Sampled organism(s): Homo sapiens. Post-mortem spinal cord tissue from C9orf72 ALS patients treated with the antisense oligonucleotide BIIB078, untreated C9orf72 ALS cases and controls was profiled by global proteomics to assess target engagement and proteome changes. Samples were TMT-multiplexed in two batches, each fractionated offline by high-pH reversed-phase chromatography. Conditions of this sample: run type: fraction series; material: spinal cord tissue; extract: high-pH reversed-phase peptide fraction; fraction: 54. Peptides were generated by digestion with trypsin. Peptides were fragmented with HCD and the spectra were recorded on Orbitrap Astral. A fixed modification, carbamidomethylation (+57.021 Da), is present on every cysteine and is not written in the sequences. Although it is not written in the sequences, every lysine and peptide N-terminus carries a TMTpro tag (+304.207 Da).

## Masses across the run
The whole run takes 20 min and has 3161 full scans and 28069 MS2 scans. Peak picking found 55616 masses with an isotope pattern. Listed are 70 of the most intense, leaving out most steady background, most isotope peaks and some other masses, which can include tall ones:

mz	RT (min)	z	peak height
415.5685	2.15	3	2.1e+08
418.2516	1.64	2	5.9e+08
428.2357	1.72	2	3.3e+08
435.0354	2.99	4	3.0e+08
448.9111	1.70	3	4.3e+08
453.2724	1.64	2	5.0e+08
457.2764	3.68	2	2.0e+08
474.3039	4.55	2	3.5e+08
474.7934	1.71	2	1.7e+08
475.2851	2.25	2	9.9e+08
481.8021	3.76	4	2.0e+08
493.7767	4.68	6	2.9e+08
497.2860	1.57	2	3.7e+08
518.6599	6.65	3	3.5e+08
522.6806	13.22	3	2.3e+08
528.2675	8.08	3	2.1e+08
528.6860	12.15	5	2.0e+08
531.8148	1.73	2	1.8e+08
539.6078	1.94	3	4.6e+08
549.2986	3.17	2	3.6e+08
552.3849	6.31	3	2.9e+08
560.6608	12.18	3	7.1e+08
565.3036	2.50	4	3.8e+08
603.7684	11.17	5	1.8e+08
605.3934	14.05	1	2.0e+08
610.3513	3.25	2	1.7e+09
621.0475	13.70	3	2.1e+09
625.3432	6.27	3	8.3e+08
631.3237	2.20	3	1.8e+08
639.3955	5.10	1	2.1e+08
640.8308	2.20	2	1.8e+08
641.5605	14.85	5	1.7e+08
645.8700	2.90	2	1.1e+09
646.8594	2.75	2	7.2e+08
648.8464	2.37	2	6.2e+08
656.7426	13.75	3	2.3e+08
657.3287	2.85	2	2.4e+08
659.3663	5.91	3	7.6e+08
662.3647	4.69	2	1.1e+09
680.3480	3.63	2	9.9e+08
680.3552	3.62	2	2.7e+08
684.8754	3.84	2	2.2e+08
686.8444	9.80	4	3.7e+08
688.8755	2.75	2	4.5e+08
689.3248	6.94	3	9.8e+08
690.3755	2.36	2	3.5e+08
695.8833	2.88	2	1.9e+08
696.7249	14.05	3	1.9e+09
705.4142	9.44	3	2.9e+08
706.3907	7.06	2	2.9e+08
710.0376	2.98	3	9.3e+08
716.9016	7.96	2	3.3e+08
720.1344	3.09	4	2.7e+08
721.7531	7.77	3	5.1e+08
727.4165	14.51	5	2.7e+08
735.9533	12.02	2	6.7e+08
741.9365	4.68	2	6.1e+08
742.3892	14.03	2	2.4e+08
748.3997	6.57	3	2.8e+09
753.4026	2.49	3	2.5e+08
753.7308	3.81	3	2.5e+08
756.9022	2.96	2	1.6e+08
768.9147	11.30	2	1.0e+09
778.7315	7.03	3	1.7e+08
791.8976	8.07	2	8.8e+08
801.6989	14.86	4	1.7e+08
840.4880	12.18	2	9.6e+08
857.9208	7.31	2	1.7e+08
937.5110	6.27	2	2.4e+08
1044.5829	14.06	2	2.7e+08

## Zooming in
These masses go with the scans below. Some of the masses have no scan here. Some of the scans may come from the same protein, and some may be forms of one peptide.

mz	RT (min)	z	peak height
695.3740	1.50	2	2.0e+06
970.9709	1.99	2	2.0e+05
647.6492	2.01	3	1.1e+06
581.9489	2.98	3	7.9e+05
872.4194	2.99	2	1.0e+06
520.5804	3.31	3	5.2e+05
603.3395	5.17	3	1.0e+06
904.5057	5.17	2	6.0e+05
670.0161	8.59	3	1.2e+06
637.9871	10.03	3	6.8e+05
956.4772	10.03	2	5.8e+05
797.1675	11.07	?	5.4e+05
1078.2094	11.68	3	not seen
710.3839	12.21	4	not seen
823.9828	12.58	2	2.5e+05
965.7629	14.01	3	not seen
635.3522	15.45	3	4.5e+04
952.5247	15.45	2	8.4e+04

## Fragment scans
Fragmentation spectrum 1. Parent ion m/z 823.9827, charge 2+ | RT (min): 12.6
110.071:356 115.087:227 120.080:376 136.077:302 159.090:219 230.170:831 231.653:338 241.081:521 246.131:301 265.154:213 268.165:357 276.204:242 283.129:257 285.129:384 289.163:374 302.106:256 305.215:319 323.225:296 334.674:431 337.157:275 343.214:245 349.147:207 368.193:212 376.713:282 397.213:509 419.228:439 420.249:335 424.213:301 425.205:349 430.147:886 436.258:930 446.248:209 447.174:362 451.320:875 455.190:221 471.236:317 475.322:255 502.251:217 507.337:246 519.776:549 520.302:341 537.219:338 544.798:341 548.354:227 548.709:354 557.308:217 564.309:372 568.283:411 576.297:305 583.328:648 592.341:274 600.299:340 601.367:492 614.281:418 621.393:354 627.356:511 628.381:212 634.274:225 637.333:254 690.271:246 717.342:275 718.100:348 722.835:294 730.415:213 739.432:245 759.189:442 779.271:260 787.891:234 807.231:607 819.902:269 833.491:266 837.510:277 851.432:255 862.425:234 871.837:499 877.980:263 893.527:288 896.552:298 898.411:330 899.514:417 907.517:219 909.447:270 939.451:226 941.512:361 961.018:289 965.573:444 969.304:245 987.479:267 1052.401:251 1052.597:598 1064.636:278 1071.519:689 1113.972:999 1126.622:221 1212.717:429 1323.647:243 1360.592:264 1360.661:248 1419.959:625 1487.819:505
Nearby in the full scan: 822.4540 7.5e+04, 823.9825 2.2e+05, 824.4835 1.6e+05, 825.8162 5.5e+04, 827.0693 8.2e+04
Ranked matches:
1) MFPALGFGAK (prob. 90%)
Protein: Copine-5 (CPNE5, Q9HCH3) (or a close relative)
Interpreted peaks: Imm-F (120.080), tag ion (305.215), b1 (436.258), y1 (451.320), b2 (583.328), y6 (896.552), y8 (1064.636)

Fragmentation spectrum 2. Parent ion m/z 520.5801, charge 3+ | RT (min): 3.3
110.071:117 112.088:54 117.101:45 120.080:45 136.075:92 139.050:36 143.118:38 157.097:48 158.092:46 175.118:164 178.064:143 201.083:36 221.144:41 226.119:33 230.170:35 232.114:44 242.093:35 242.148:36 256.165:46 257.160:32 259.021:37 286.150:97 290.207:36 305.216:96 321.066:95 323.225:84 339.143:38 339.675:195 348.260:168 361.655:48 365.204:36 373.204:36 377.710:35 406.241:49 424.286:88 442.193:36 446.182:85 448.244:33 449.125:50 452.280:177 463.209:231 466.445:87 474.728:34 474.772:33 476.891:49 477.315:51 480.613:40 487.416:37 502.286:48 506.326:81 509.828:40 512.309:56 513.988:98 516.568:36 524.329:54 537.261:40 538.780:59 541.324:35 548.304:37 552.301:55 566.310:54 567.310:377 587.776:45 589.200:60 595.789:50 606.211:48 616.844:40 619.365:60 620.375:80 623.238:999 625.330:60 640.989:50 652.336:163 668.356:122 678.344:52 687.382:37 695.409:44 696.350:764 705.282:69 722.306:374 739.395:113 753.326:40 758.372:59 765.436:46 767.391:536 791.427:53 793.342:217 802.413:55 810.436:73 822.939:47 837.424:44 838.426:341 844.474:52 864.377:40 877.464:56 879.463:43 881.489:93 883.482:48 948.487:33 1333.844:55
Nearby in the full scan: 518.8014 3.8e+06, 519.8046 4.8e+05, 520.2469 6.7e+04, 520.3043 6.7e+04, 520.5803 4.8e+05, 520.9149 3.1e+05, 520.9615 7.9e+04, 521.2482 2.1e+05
Ranked matches:
1) FDEAAVCCQR (prob. 99%)
Protein: G-protein-signaling modulator 1 (GPSM1, Q86YR5)
Interpreted peaks: Imm-R-NH3 (112.088), Imm-F (120.080), y1-NH3 (158.092), y1 (175.118), AAV internal (242.148), y2-NH3 (286.150), tag ion (305.216), CC internal (321.066), y5^2 (361.655), a1 (424.286), y3-NH3 (446.182), CCQ internal (449.125), b1 (452.280), y3 (463.209), b2 (567.310), y4-NH3 (606.211), y4 (623.238), a3 (668.356), b3-H2O (678.344), b3 (696.350), y5-NH3 (705.282), y5 (722.306), a4 (739.395), b4 (767.391), y6 (793.342), b5 (838.426), y7 (864.377)

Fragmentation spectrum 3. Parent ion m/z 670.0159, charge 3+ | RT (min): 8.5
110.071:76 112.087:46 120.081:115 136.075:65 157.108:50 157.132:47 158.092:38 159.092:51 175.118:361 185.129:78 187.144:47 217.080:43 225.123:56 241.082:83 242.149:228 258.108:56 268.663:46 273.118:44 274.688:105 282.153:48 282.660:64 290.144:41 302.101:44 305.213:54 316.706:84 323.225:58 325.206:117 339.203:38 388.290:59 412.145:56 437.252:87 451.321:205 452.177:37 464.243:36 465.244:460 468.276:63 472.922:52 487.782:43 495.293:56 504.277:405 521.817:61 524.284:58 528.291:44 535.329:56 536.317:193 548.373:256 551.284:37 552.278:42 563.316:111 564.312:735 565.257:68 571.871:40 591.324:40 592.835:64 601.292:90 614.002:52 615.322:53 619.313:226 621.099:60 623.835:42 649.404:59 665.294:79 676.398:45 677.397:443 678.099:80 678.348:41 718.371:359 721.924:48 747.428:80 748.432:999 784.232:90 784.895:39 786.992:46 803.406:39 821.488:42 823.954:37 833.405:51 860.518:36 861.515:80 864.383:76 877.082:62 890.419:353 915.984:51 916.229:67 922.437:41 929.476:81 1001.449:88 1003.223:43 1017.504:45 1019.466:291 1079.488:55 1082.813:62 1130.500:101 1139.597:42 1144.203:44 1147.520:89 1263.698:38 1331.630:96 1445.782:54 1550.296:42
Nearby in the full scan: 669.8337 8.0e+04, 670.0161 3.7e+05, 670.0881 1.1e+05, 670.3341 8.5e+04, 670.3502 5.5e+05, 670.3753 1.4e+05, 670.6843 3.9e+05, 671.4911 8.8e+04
Ranked matches:
1) CVIALQEGDVDTLDR (prob. 99%)
Protein: Catenin alpha-2 (CTNNA2, P26232)
Interpreted peaks: Imm-R-NH3 (112.087), y1-H2O (157.108), IA-CO internal (157.132), y1-NH3 (158.092), y1 (175.118), IA internal (185.129), DT internal (217.080), LQ internal (242.149), QE internal (258.108), y2-NH3 (273.118), y2 (290.144), tag ion (305.213), a1 (437.252), b1 (465.244), y4 (504.277), a2 (536.317), b2 (564.312), y10-H2O^2 (565.257), y5-H2O (601.292), a3 (649.404), b3 (677.397), y6 (718.371), b4 (748.432), y7 (833.405), b5 (861.515), y8 (890.419), y9-H2O (1001.449), y9 (1019.466), y10-NH3 (1130.500), y10 (1147.520), y12 (1331.630)

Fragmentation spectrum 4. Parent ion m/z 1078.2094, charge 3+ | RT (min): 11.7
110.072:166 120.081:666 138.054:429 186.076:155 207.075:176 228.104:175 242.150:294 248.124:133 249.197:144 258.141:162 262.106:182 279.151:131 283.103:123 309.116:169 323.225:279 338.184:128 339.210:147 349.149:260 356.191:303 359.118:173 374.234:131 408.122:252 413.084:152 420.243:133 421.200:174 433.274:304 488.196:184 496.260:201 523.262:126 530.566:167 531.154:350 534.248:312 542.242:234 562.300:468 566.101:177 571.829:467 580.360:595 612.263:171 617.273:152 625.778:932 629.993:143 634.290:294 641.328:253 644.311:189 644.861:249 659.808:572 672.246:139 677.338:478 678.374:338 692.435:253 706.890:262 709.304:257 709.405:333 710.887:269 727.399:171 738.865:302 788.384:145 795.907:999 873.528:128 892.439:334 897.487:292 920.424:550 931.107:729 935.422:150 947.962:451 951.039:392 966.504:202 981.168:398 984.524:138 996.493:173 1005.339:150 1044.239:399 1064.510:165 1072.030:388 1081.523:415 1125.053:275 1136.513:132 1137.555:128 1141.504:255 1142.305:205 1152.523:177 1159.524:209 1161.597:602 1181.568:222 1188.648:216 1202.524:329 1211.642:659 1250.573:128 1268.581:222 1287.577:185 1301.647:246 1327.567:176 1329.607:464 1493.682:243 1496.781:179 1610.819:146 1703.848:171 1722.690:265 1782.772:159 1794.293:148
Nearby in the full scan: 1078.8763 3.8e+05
Ranked matches:
1) QEDENFNSLLQNGDILNSSTEEK (prob. 99%)
Protein: Erbin (ERBIN, Q96RT1)
Interpreted peaks: Imm-F (120.081), b1 (433.274), y2 (580.360), b3 (677.338), y3 (709.405), b4-H2O (788.384), a5 (892.439), y5 (897.487), b5 (920.424), y6-H2O (966.504), y6 (984.524), y7-NH3 (1081.523), y8 (1211.642), b8-H2O (1250.573), b8 (1268.581), y11 (1496.781), y12 (1610.819)

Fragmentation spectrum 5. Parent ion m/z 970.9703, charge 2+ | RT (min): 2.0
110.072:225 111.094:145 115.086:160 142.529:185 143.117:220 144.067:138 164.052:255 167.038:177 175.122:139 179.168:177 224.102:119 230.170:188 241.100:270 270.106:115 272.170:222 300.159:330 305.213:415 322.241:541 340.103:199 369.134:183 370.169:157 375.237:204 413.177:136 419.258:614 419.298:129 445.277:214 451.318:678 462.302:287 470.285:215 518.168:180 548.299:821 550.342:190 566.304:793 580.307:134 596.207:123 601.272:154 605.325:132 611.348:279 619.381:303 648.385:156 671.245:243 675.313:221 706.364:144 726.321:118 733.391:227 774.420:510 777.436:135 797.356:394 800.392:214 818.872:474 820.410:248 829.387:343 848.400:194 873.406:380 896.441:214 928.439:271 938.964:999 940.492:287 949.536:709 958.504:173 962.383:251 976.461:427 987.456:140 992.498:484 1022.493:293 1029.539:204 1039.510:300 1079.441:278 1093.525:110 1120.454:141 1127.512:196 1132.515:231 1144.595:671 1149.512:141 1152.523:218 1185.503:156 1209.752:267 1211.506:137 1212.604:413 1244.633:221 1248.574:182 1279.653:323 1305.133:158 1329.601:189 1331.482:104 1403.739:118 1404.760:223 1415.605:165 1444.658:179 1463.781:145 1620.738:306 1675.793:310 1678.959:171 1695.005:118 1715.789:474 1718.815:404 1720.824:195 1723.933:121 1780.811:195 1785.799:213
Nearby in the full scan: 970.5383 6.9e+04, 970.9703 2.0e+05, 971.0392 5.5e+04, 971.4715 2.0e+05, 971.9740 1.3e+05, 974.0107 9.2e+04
Ranked matches:
1) NEGQDATM[Oxidation]YCK (prob. 99%)
Protein: Neuroplastin (NPTN, Q9Y639)
Interpreted peaks: tag ion (305.213), b1 (419.258), y1 (451.318), b2 (548.299), b3 (605.325), y2 (611.348), b4 (733.391), y3 (774.420), a5 (820.410), b5 (848.400), prec-CH4SO^2 (938.964), y5 (1022.493), y6-CH4SO (1029.539), y6 (1093.525), b8-H2O (1149.512)

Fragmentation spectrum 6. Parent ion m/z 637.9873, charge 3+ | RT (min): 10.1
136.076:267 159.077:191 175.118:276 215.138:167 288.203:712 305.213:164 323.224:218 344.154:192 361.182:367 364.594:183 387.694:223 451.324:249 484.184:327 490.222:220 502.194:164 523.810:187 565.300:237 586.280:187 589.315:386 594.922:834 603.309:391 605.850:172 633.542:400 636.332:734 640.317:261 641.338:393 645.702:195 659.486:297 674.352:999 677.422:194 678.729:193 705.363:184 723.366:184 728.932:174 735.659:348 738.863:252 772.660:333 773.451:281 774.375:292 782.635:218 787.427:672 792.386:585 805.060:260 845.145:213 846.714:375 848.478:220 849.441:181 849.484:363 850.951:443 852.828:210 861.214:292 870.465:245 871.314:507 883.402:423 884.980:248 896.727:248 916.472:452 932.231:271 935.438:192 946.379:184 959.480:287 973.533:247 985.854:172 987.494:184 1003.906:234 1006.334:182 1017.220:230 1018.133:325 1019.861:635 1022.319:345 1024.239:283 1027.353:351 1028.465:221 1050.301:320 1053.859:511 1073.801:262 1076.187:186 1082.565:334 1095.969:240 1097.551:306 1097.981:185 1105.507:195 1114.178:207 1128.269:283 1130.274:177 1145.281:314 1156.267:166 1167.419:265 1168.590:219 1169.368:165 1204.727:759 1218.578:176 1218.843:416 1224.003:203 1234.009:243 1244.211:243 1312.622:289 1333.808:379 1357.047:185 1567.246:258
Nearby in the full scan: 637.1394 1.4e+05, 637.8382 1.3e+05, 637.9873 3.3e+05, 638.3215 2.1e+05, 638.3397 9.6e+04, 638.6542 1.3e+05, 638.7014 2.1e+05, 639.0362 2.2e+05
Ranked matches:
1) MEASCLELALEGER (prob. 99%)
Protein: G-protein-signaling modulator 1 (GPSM1, Q86YR5) (or a close relative)
Interpreted peaks: y1 (175.118), tag ion (305.213), y3-NH3 (344.154), y3 (361.182), y4 (490.222), b2 (565.300), y5-NH3 (586.280), y5 (603.309), b3 (636.332), y6 (674.352), b4-H2O (705.363), b4 (723.366), y13^2 (738.863), y7 (787.427), b5 (883.402), y8 (916.472)

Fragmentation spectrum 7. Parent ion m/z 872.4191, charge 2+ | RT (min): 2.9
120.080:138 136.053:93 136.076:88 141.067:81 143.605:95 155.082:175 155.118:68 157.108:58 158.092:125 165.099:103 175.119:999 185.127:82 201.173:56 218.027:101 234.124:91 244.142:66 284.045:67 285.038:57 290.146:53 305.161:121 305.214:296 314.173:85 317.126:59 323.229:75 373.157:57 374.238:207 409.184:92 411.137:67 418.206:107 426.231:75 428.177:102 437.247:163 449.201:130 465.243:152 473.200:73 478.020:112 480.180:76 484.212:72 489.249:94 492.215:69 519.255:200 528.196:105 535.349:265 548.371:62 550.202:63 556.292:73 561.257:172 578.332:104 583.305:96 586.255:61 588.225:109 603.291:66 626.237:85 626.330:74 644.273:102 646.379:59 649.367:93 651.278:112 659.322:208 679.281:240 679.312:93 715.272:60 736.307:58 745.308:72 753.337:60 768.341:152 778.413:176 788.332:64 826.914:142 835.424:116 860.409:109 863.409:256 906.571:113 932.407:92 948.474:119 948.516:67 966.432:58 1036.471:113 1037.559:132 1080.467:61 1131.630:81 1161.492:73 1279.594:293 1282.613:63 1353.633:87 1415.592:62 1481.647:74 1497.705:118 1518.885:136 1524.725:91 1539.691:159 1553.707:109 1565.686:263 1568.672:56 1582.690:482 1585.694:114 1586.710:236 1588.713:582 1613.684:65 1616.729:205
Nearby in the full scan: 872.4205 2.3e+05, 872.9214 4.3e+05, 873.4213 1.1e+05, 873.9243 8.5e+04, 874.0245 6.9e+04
Ranked matches:
1) CLAETSVCGATDR (prob. 99%)
Protein: PDZ domain-containing protein 8 (PDZD8, Q8NEN9)
Interpreted peaks: y1-H2O (157.108), y1-NH3 (158.092), y1 (175.119), y2 (290.146), tag ion (305.214), LAE internal (314.173), VCG internal (317.126), a1 (437.247), b1 (465.243), y5 (519.255), b2 (578.332), b3 (649.367), y6 (679.281), b4 (778.413), prec-H2O^2 (863.409), b6-H2O (948.474), y9 (966.432), y12 (1279.594), b9 (1282.613), b10 (1353.633)

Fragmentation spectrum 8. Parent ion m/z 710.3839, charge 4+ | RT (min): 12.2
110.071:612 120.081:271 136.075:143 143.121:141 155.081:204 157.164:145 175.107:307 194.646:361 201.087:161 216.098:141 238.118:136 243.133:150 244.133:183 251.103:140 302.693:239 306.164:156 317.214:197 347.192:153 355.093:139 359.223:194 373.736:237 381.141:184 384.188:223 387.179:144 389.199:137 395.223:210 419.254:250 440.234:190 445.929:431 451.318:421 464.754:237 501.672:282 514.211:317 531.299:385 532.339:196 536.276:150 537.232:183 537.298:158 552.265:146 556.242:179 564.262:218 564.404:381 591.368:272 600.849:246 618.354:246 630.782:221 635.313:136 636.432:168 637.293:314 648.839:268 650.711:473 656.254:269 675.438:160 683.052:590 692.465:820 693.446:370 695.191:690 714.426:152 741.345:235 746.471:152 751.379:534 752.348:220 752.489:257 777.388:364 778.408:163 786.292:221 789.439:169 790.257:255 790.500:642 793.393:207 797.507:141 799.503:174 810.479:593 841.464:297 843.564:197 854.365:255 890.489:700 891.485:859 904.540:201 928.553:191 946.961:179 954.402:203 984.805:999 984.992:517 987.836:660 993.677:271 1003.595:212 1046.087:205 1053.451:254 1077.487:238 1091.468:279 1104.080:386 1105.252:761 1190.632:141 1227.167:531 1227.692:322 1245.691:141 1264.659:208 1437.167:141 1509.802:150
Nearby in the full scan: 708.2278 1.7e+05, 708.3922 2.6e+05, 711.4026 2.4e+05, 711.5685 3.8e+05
Ranked matches:
1) NLADATIEINTDDNLEPELK with an M+2 precursor (prob. 90%)
Protein: von Willebrand factor A domain-containing protein 8 (VWA8, A3KMH1)
Interpreted peaks: b1 (419.254), y1 (451.318), b2 (532.339), y2 (564.404), y3-H2O (675.438), y3 (693.446), b5 (789.439), y4 (790.500), b6 (890.489), b6 13C (891.485), b9-H2O (1227.692), b9 (1245.691)

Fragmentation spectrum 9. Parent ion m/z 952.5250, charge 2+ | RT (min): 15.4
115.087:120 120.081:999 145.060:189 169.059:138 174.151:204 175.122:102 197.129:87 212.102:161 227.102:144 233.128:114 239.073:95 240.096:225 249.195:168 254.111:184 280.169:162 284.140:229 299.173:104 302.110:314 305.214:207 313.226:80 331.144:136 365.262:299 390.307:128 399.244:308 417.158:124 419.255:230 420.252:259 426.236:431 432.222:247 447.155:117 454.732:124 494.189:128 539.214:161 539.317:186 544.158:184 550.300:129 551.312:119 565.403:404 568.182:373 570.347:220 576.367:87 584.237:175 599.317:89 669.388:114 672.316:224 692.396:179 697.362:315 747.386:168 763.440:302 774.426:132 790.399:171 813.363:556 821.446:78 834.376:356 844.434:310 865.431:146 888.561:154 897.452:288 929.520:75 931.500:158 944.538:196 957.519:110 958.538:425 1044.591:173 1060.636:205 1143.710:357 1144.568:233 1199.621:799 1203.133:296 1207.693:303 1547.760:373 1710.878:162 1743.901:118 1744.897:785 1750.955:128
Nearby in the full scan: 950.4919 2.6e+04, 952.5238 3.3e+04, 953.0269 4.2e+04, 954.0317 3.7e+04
Ranked matches:
1) NMFFIPSGLAVFTR (prob. 99%)
Protein: Constitutive coactivator of peroxisome proliferator-activated receptor gamma (FAM120B, Q96EK7)
Interpreted peaks: Imm-F (120.081), y1 (175.122), tag ion (305.214), b1 (419.255), b2 (550.300), b3 (697.362), y7 (763.440), b4 (844.434), y9-H2O (929.520), b5 (957.519), y11 (1207.693)

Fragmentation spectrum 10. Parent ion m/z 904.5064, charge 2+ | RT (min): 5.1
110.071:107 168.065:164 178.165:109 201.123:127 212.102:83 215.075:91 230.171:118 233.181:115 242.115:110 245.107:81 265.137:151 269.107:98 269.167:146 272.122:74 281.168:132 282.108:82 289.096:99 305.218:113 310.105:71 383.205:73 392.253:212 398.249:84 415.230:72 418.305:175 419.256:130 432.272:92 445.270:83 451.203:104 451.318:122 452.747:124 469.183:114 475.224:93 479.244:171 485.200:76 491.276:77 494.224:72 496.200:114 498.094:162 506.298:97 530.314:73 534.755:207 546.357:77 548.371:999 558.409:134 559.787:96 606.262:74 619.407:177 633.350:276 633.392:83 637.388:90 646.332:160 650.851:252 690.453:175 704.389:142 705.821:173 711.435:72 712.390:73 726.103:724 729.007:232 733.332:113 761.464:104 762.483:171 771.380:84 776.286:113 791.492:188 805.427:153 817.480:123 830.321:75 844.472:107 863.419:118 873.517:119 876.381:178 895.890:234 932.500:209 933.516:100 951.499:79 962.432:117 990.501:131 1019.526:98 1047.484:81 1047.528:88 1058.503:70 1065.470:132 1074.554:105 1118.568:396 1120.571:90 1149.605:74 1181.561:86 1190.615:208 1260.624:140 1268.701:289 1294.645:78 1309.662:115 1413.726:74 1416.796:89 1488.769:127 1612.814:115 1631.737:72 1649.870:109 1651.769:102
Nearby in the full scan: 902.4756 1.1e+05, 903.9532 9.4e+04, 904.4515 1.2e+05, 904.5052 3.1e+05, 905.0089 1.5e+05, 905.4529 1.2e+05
Ranked matches:
1) NVDAIDDAAAPK (prob. 99%)
Protein: PDZ domain-containing protein 8 (PDZD8, Q8NEN9)
Interpreted peaks: b1 (419.256), y1 (451.318), y2 (548.371), y3 (619.407), b3 (633.350), y4 (690.453), b4 (704.389), b5 (817.480), b6 (932.500), a7 (1019.526), b7 (1047.528), b8 (1118.568), b10 (1260.624)

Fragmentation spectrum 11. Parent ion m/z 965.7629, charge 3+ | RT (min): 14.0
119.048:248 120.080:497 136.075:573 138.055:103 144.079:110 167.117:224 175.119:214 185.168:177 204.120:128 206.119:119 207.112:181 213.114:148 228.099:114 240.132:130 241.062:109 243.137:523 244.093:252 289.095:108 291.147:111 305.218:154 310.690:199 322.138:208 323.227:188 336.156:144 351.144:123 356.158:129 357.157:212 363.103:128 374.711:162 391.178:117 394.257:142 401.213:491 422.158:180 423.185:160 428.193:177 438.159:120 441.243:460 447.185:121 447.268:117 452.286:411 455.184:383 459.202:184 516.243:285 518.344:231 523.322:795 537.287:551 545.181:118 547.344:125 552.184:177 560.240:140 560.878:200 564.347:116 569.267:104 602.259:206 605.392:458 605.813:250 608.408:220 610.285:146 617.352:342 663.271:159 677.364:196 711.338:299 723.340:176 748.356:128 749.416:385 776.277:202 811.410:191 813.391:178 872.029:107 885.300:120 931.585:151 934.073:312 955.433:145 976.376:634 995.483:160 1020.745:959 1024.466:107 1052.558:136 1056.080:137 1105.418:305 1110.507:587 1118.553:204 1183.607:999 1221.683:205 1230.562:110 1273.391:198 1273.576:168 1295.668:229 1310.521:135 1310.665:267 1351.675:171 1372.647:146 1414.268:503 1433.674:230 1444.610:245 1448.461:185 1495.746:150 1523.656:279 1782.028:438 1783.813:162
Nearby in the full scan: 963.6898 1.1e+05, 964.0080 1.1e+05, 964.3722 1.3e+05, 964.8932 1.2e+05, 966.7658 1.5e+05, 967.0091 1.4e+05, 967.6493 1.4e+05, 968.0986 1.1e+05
Ranked matches:
1) FAPEMDDYVGTFLEGCQDDPER (prob. 99%)
Protein: Myb-binding protein 1A (MYBBP1A, Q9BQG0)
Interpreted peaks: Imm-F (120.080), Imm-Y (136.075), y1 (175.119), y3 (401.213), b1 (452.286), y4 (516.243), b2 (523.322), b4 (749.416), y8 (976.376), b6 (995.483), y9 (1105.418), b7 (1110.507), b8 (1273.576), b9 (1372.647), y13 (1523.656)

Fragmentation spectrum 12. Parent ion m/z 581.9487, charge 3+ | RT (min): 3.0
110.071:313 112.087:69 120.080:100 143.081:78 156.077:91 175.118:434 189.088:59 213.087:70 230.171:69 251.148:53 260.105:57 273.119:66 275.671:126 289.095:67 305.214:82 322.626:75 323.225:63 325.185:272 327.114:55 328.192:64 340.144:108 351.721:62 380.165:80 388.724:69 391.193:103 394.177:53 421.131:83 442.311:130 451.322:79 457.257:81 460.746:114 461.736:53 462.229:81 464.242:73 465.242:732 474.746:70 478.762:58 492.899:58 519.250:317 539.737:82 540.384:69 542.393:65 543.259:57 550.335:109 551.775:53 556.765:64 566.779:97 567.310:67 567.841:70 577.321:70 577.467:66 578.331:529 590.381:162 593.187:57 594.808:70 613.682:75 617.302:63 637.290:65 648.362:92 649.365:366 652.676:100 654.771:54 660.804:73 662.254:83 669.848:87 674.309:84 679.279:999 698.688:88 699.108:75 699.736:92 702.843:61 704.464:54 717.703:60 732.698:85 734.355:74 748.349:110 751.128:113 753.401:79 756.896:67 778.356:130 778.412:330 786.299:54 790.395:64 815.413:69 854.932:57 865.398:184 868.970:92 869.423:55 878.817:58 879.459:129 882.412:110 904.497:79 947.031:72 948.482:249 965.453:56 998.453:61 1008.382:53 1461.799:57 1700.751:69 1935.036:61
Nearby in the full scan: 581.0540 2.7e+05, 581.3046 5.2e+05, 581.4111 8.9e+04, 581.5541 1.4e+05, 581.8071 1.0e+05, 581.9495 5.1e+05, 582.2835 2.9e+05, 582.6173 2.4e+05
Same neutral mass as scan 7, at another charge and at about the same time. Shared peaks include scan 7's b1, b2, b3, b4, y1, y5 and y6.
Ranked matches:
1) CLAETSVCGATDR (prob. 99%)
Protein: PDZ domain-containing protein 8 (PDZD8, Q8NEN9)
Interpreted peaks: Imm-R-NH3 (112.087), y1 (175.118), TS internal (189.088), VC internal (260.105), y2-NH3 (273.119), CGA internal (289.095), tag ion (305.214), y6^2 (340.144), y3 (391.193), y4 (462.229), b1 (465.242), y5 (519.250), y10-NH3^2 (539.737), a2 (550.335), b2 (578.331), b3 (649.365), y6-NH3 (662.254), y6 (679.279), y7 (778.356), b4 (778.412), y8 (865.398), b5 (879.459), b6-H2O (948.482)

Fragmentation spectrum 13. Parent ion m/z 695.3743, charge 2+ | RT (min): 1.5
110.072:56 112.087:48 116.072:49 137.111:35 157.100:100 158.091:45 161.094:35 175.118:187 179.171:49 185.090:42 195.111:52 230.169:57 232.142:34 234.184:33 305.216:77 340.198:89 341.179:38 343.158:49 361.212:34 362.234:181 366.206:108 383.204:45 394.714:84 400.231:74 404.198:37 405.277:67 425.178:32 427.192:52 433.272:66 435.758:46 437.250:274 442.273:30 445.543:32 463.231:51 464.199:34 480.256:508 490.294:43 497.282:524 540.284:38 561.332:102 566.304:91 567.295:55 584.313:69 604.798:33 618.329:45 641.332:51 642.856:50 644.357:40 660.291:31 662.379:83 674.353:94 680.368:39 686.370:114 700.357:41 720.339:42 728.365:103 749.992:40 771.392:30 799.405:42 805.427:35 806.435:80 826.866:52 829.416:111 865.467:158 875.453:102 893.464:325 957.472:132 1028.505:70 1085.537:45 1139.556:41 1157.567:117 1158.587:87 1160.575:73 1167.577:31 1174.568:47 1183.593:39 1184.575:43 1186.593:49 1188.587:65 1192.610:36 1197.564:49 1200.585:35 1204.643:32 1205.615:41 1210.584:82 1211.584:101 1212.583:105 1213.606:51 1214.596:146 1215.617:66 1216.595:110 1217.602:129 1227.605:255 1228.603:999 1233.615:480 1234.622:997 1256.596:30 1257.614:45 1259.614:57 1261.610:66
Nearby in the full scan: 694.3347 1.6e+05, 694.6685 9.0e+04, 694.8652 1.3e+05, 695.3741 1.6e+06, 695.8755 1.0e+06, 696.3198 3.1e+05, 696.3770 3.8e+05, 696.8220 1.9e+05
Ranked matches:
1) GAGATSGSPPAGR (prob. 99%)
Protein: Methylated-DNA--protein-cysteine methyltransferase (MGMT, P16455)
Interpreted peaks: Imm-R-NH3 (112.087), y1-NH3 (158.091), y1 (175.118), y2 (232.142), tag ion (305.216), b1 (362.234), y4-NH3 (383.204), y4 (400.231), a2 (405.277), b2 (433.272), y5-NH3 (480.256), b3 (490.294), y5 (497.282), b4 (561.332), y6-H2O (566.304), y6-NH3 (567.295), y6 (584.313), y7 (641.332), b5-H2O (644.357), b5 (662.379), prec-H2O^2 (686.370), y8 (728.365), b7 (806.435), y9 (829.416), a8 (865.467), b8-H2O (875.453), b8 (893.464), y11 (957.472), y12 (1028.505), b12 (1215.617)

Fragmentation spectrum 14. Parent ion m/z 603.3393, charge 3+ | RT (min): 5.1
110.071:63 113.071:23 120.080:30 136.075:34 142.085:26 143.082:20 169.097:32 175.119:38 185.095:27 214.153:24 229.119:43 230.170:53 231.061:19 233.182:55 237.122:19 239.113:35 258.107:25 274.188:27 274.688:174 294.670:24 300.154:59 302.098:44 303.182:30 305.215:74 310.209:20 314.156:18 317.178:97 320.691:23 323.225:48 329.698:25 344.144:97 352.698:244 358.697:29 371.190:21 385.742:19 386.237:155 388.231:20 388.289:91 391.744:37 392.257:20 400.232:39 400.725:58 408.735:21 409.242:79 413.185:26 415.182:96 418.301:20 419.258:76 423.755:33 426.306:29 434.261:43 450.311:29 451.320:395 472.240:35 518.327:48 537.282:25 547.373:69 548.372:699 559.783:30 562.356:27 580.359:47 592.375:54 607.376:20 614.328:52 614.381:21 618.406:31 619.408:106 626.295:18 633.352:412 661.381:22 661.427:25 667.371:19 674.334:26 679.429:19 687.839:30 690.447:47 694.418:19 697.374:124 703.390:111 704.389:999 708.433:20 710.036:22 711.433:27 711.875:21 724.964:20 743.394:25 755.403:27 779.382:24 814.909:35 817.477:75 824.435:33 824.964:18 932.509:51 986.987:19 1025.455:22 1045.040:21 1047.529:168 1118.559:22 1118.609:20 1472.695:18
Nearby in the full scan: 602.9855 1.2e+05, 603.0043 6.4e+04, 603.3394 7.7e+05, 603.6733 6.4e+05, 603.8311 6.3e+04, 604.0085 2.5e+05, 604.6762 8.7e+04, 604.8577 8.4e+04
Same neutral mass as scan 10, in a different charge state and at about the same time. Recurring here: scan 10's b5, b6, b7, b8, y1, y2, y3 and y4.
Ranked matches:
1) NVDAIDDAAAPK (prob. 99%)
Protein: PDZ domain-containing protein 8 (PDZD8, Q8NEN9)
Interpreted peaks: AA internal (143.082), AP internal (169.097), ID internal (229.119), DD internal (231.061), DAA internal (258.107), y2^2 (274.688), DAI internal (300.154), DDA internal (302.098), tag ion (305.215), y3^2 (310.209), IDD internal (344.144), DAID internal (415.182), b1 (419.258), y1 (451.320), b2 (518.327), y2 (548.372), y3 (619.408), b3 (633.352), y4 (690.447), b4 (704.389), b5 (817.477), b6 (932.509), b7 (1047.529), b8 (1118.559)

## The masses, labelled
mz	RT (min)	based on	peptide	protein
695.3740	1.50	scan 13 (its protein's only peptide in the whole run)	GAGATSGSPPAGR	MGMT (rests on one peptide)
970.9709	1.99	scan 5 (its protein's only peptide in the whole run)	NEGQDATM[Oxidation]YCK	NPTN (rests on one peptide)
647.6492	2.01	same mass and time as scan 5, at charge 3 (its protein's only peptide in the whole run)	NEGQDATM[Oxidation]YCK	NPTN (rests on one peptide)
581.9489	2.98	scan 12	CLAETSVCGATDR	PDZD8
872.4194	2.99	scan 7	CLAETSVCGATDR	PDZD8
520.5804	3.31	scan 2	FDEAAVCCQR	GPSM1
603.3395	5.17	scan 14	NVDAIDDAAAPK	PDZD8
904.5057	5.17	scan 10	NVDAIDDAAAPK	PDZD8
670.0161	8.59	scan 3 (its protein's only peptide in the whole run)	CVIALQEGDVDTLDR	CTNNA2 (rests on one peptide)
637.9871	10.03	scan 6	MEASCLELALEGER	GPSM1 (or a close relative)
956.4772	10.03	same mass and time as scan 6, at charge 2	MEASCLELALEGER	GPSM1 (or a close relative)
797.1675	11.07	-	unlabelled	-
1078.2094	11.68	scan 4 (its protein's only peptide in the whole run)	QEDENFNSLLQNGDILNSSTEEK	ERBIN (rests on one peptide)
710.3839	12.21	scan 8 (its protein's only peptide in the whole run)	NLADATIEINTDDNLEPELK with an M+2 precursor	VWA8 (rests on one peptide)
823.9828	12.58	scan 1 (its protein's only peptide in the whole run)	MFPALGFGAK	CPNE5 (or a close relative) (rests on one peptide)
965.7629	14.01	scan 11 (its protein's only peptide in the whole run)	FAPEMDDYVGTFLEGCQDDPER	MYBBP1A (rests on one peptide)
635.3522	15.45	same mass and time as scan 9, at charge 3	NMFFIPSGLAVFTR	FAM120B
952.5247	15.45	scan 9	NMFFIPSGLAVFTR	FAM120B

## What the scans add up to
- Scans 2 and 6: 2 peptides of G-protein-signaling modulator 1 (GPSM1, Q86YR5). These scans cover residues 24-37 and 122-131 of its 675 residues. 1 of the peptides could also come from a close relative.
- Scans 7, 10, 12 and 14: 2 peptides of PDZ domain-containing protein 8 (PDZD8, Q8NEN9). These scans cover residues 638-649 and 884-896 of its 1154 residues.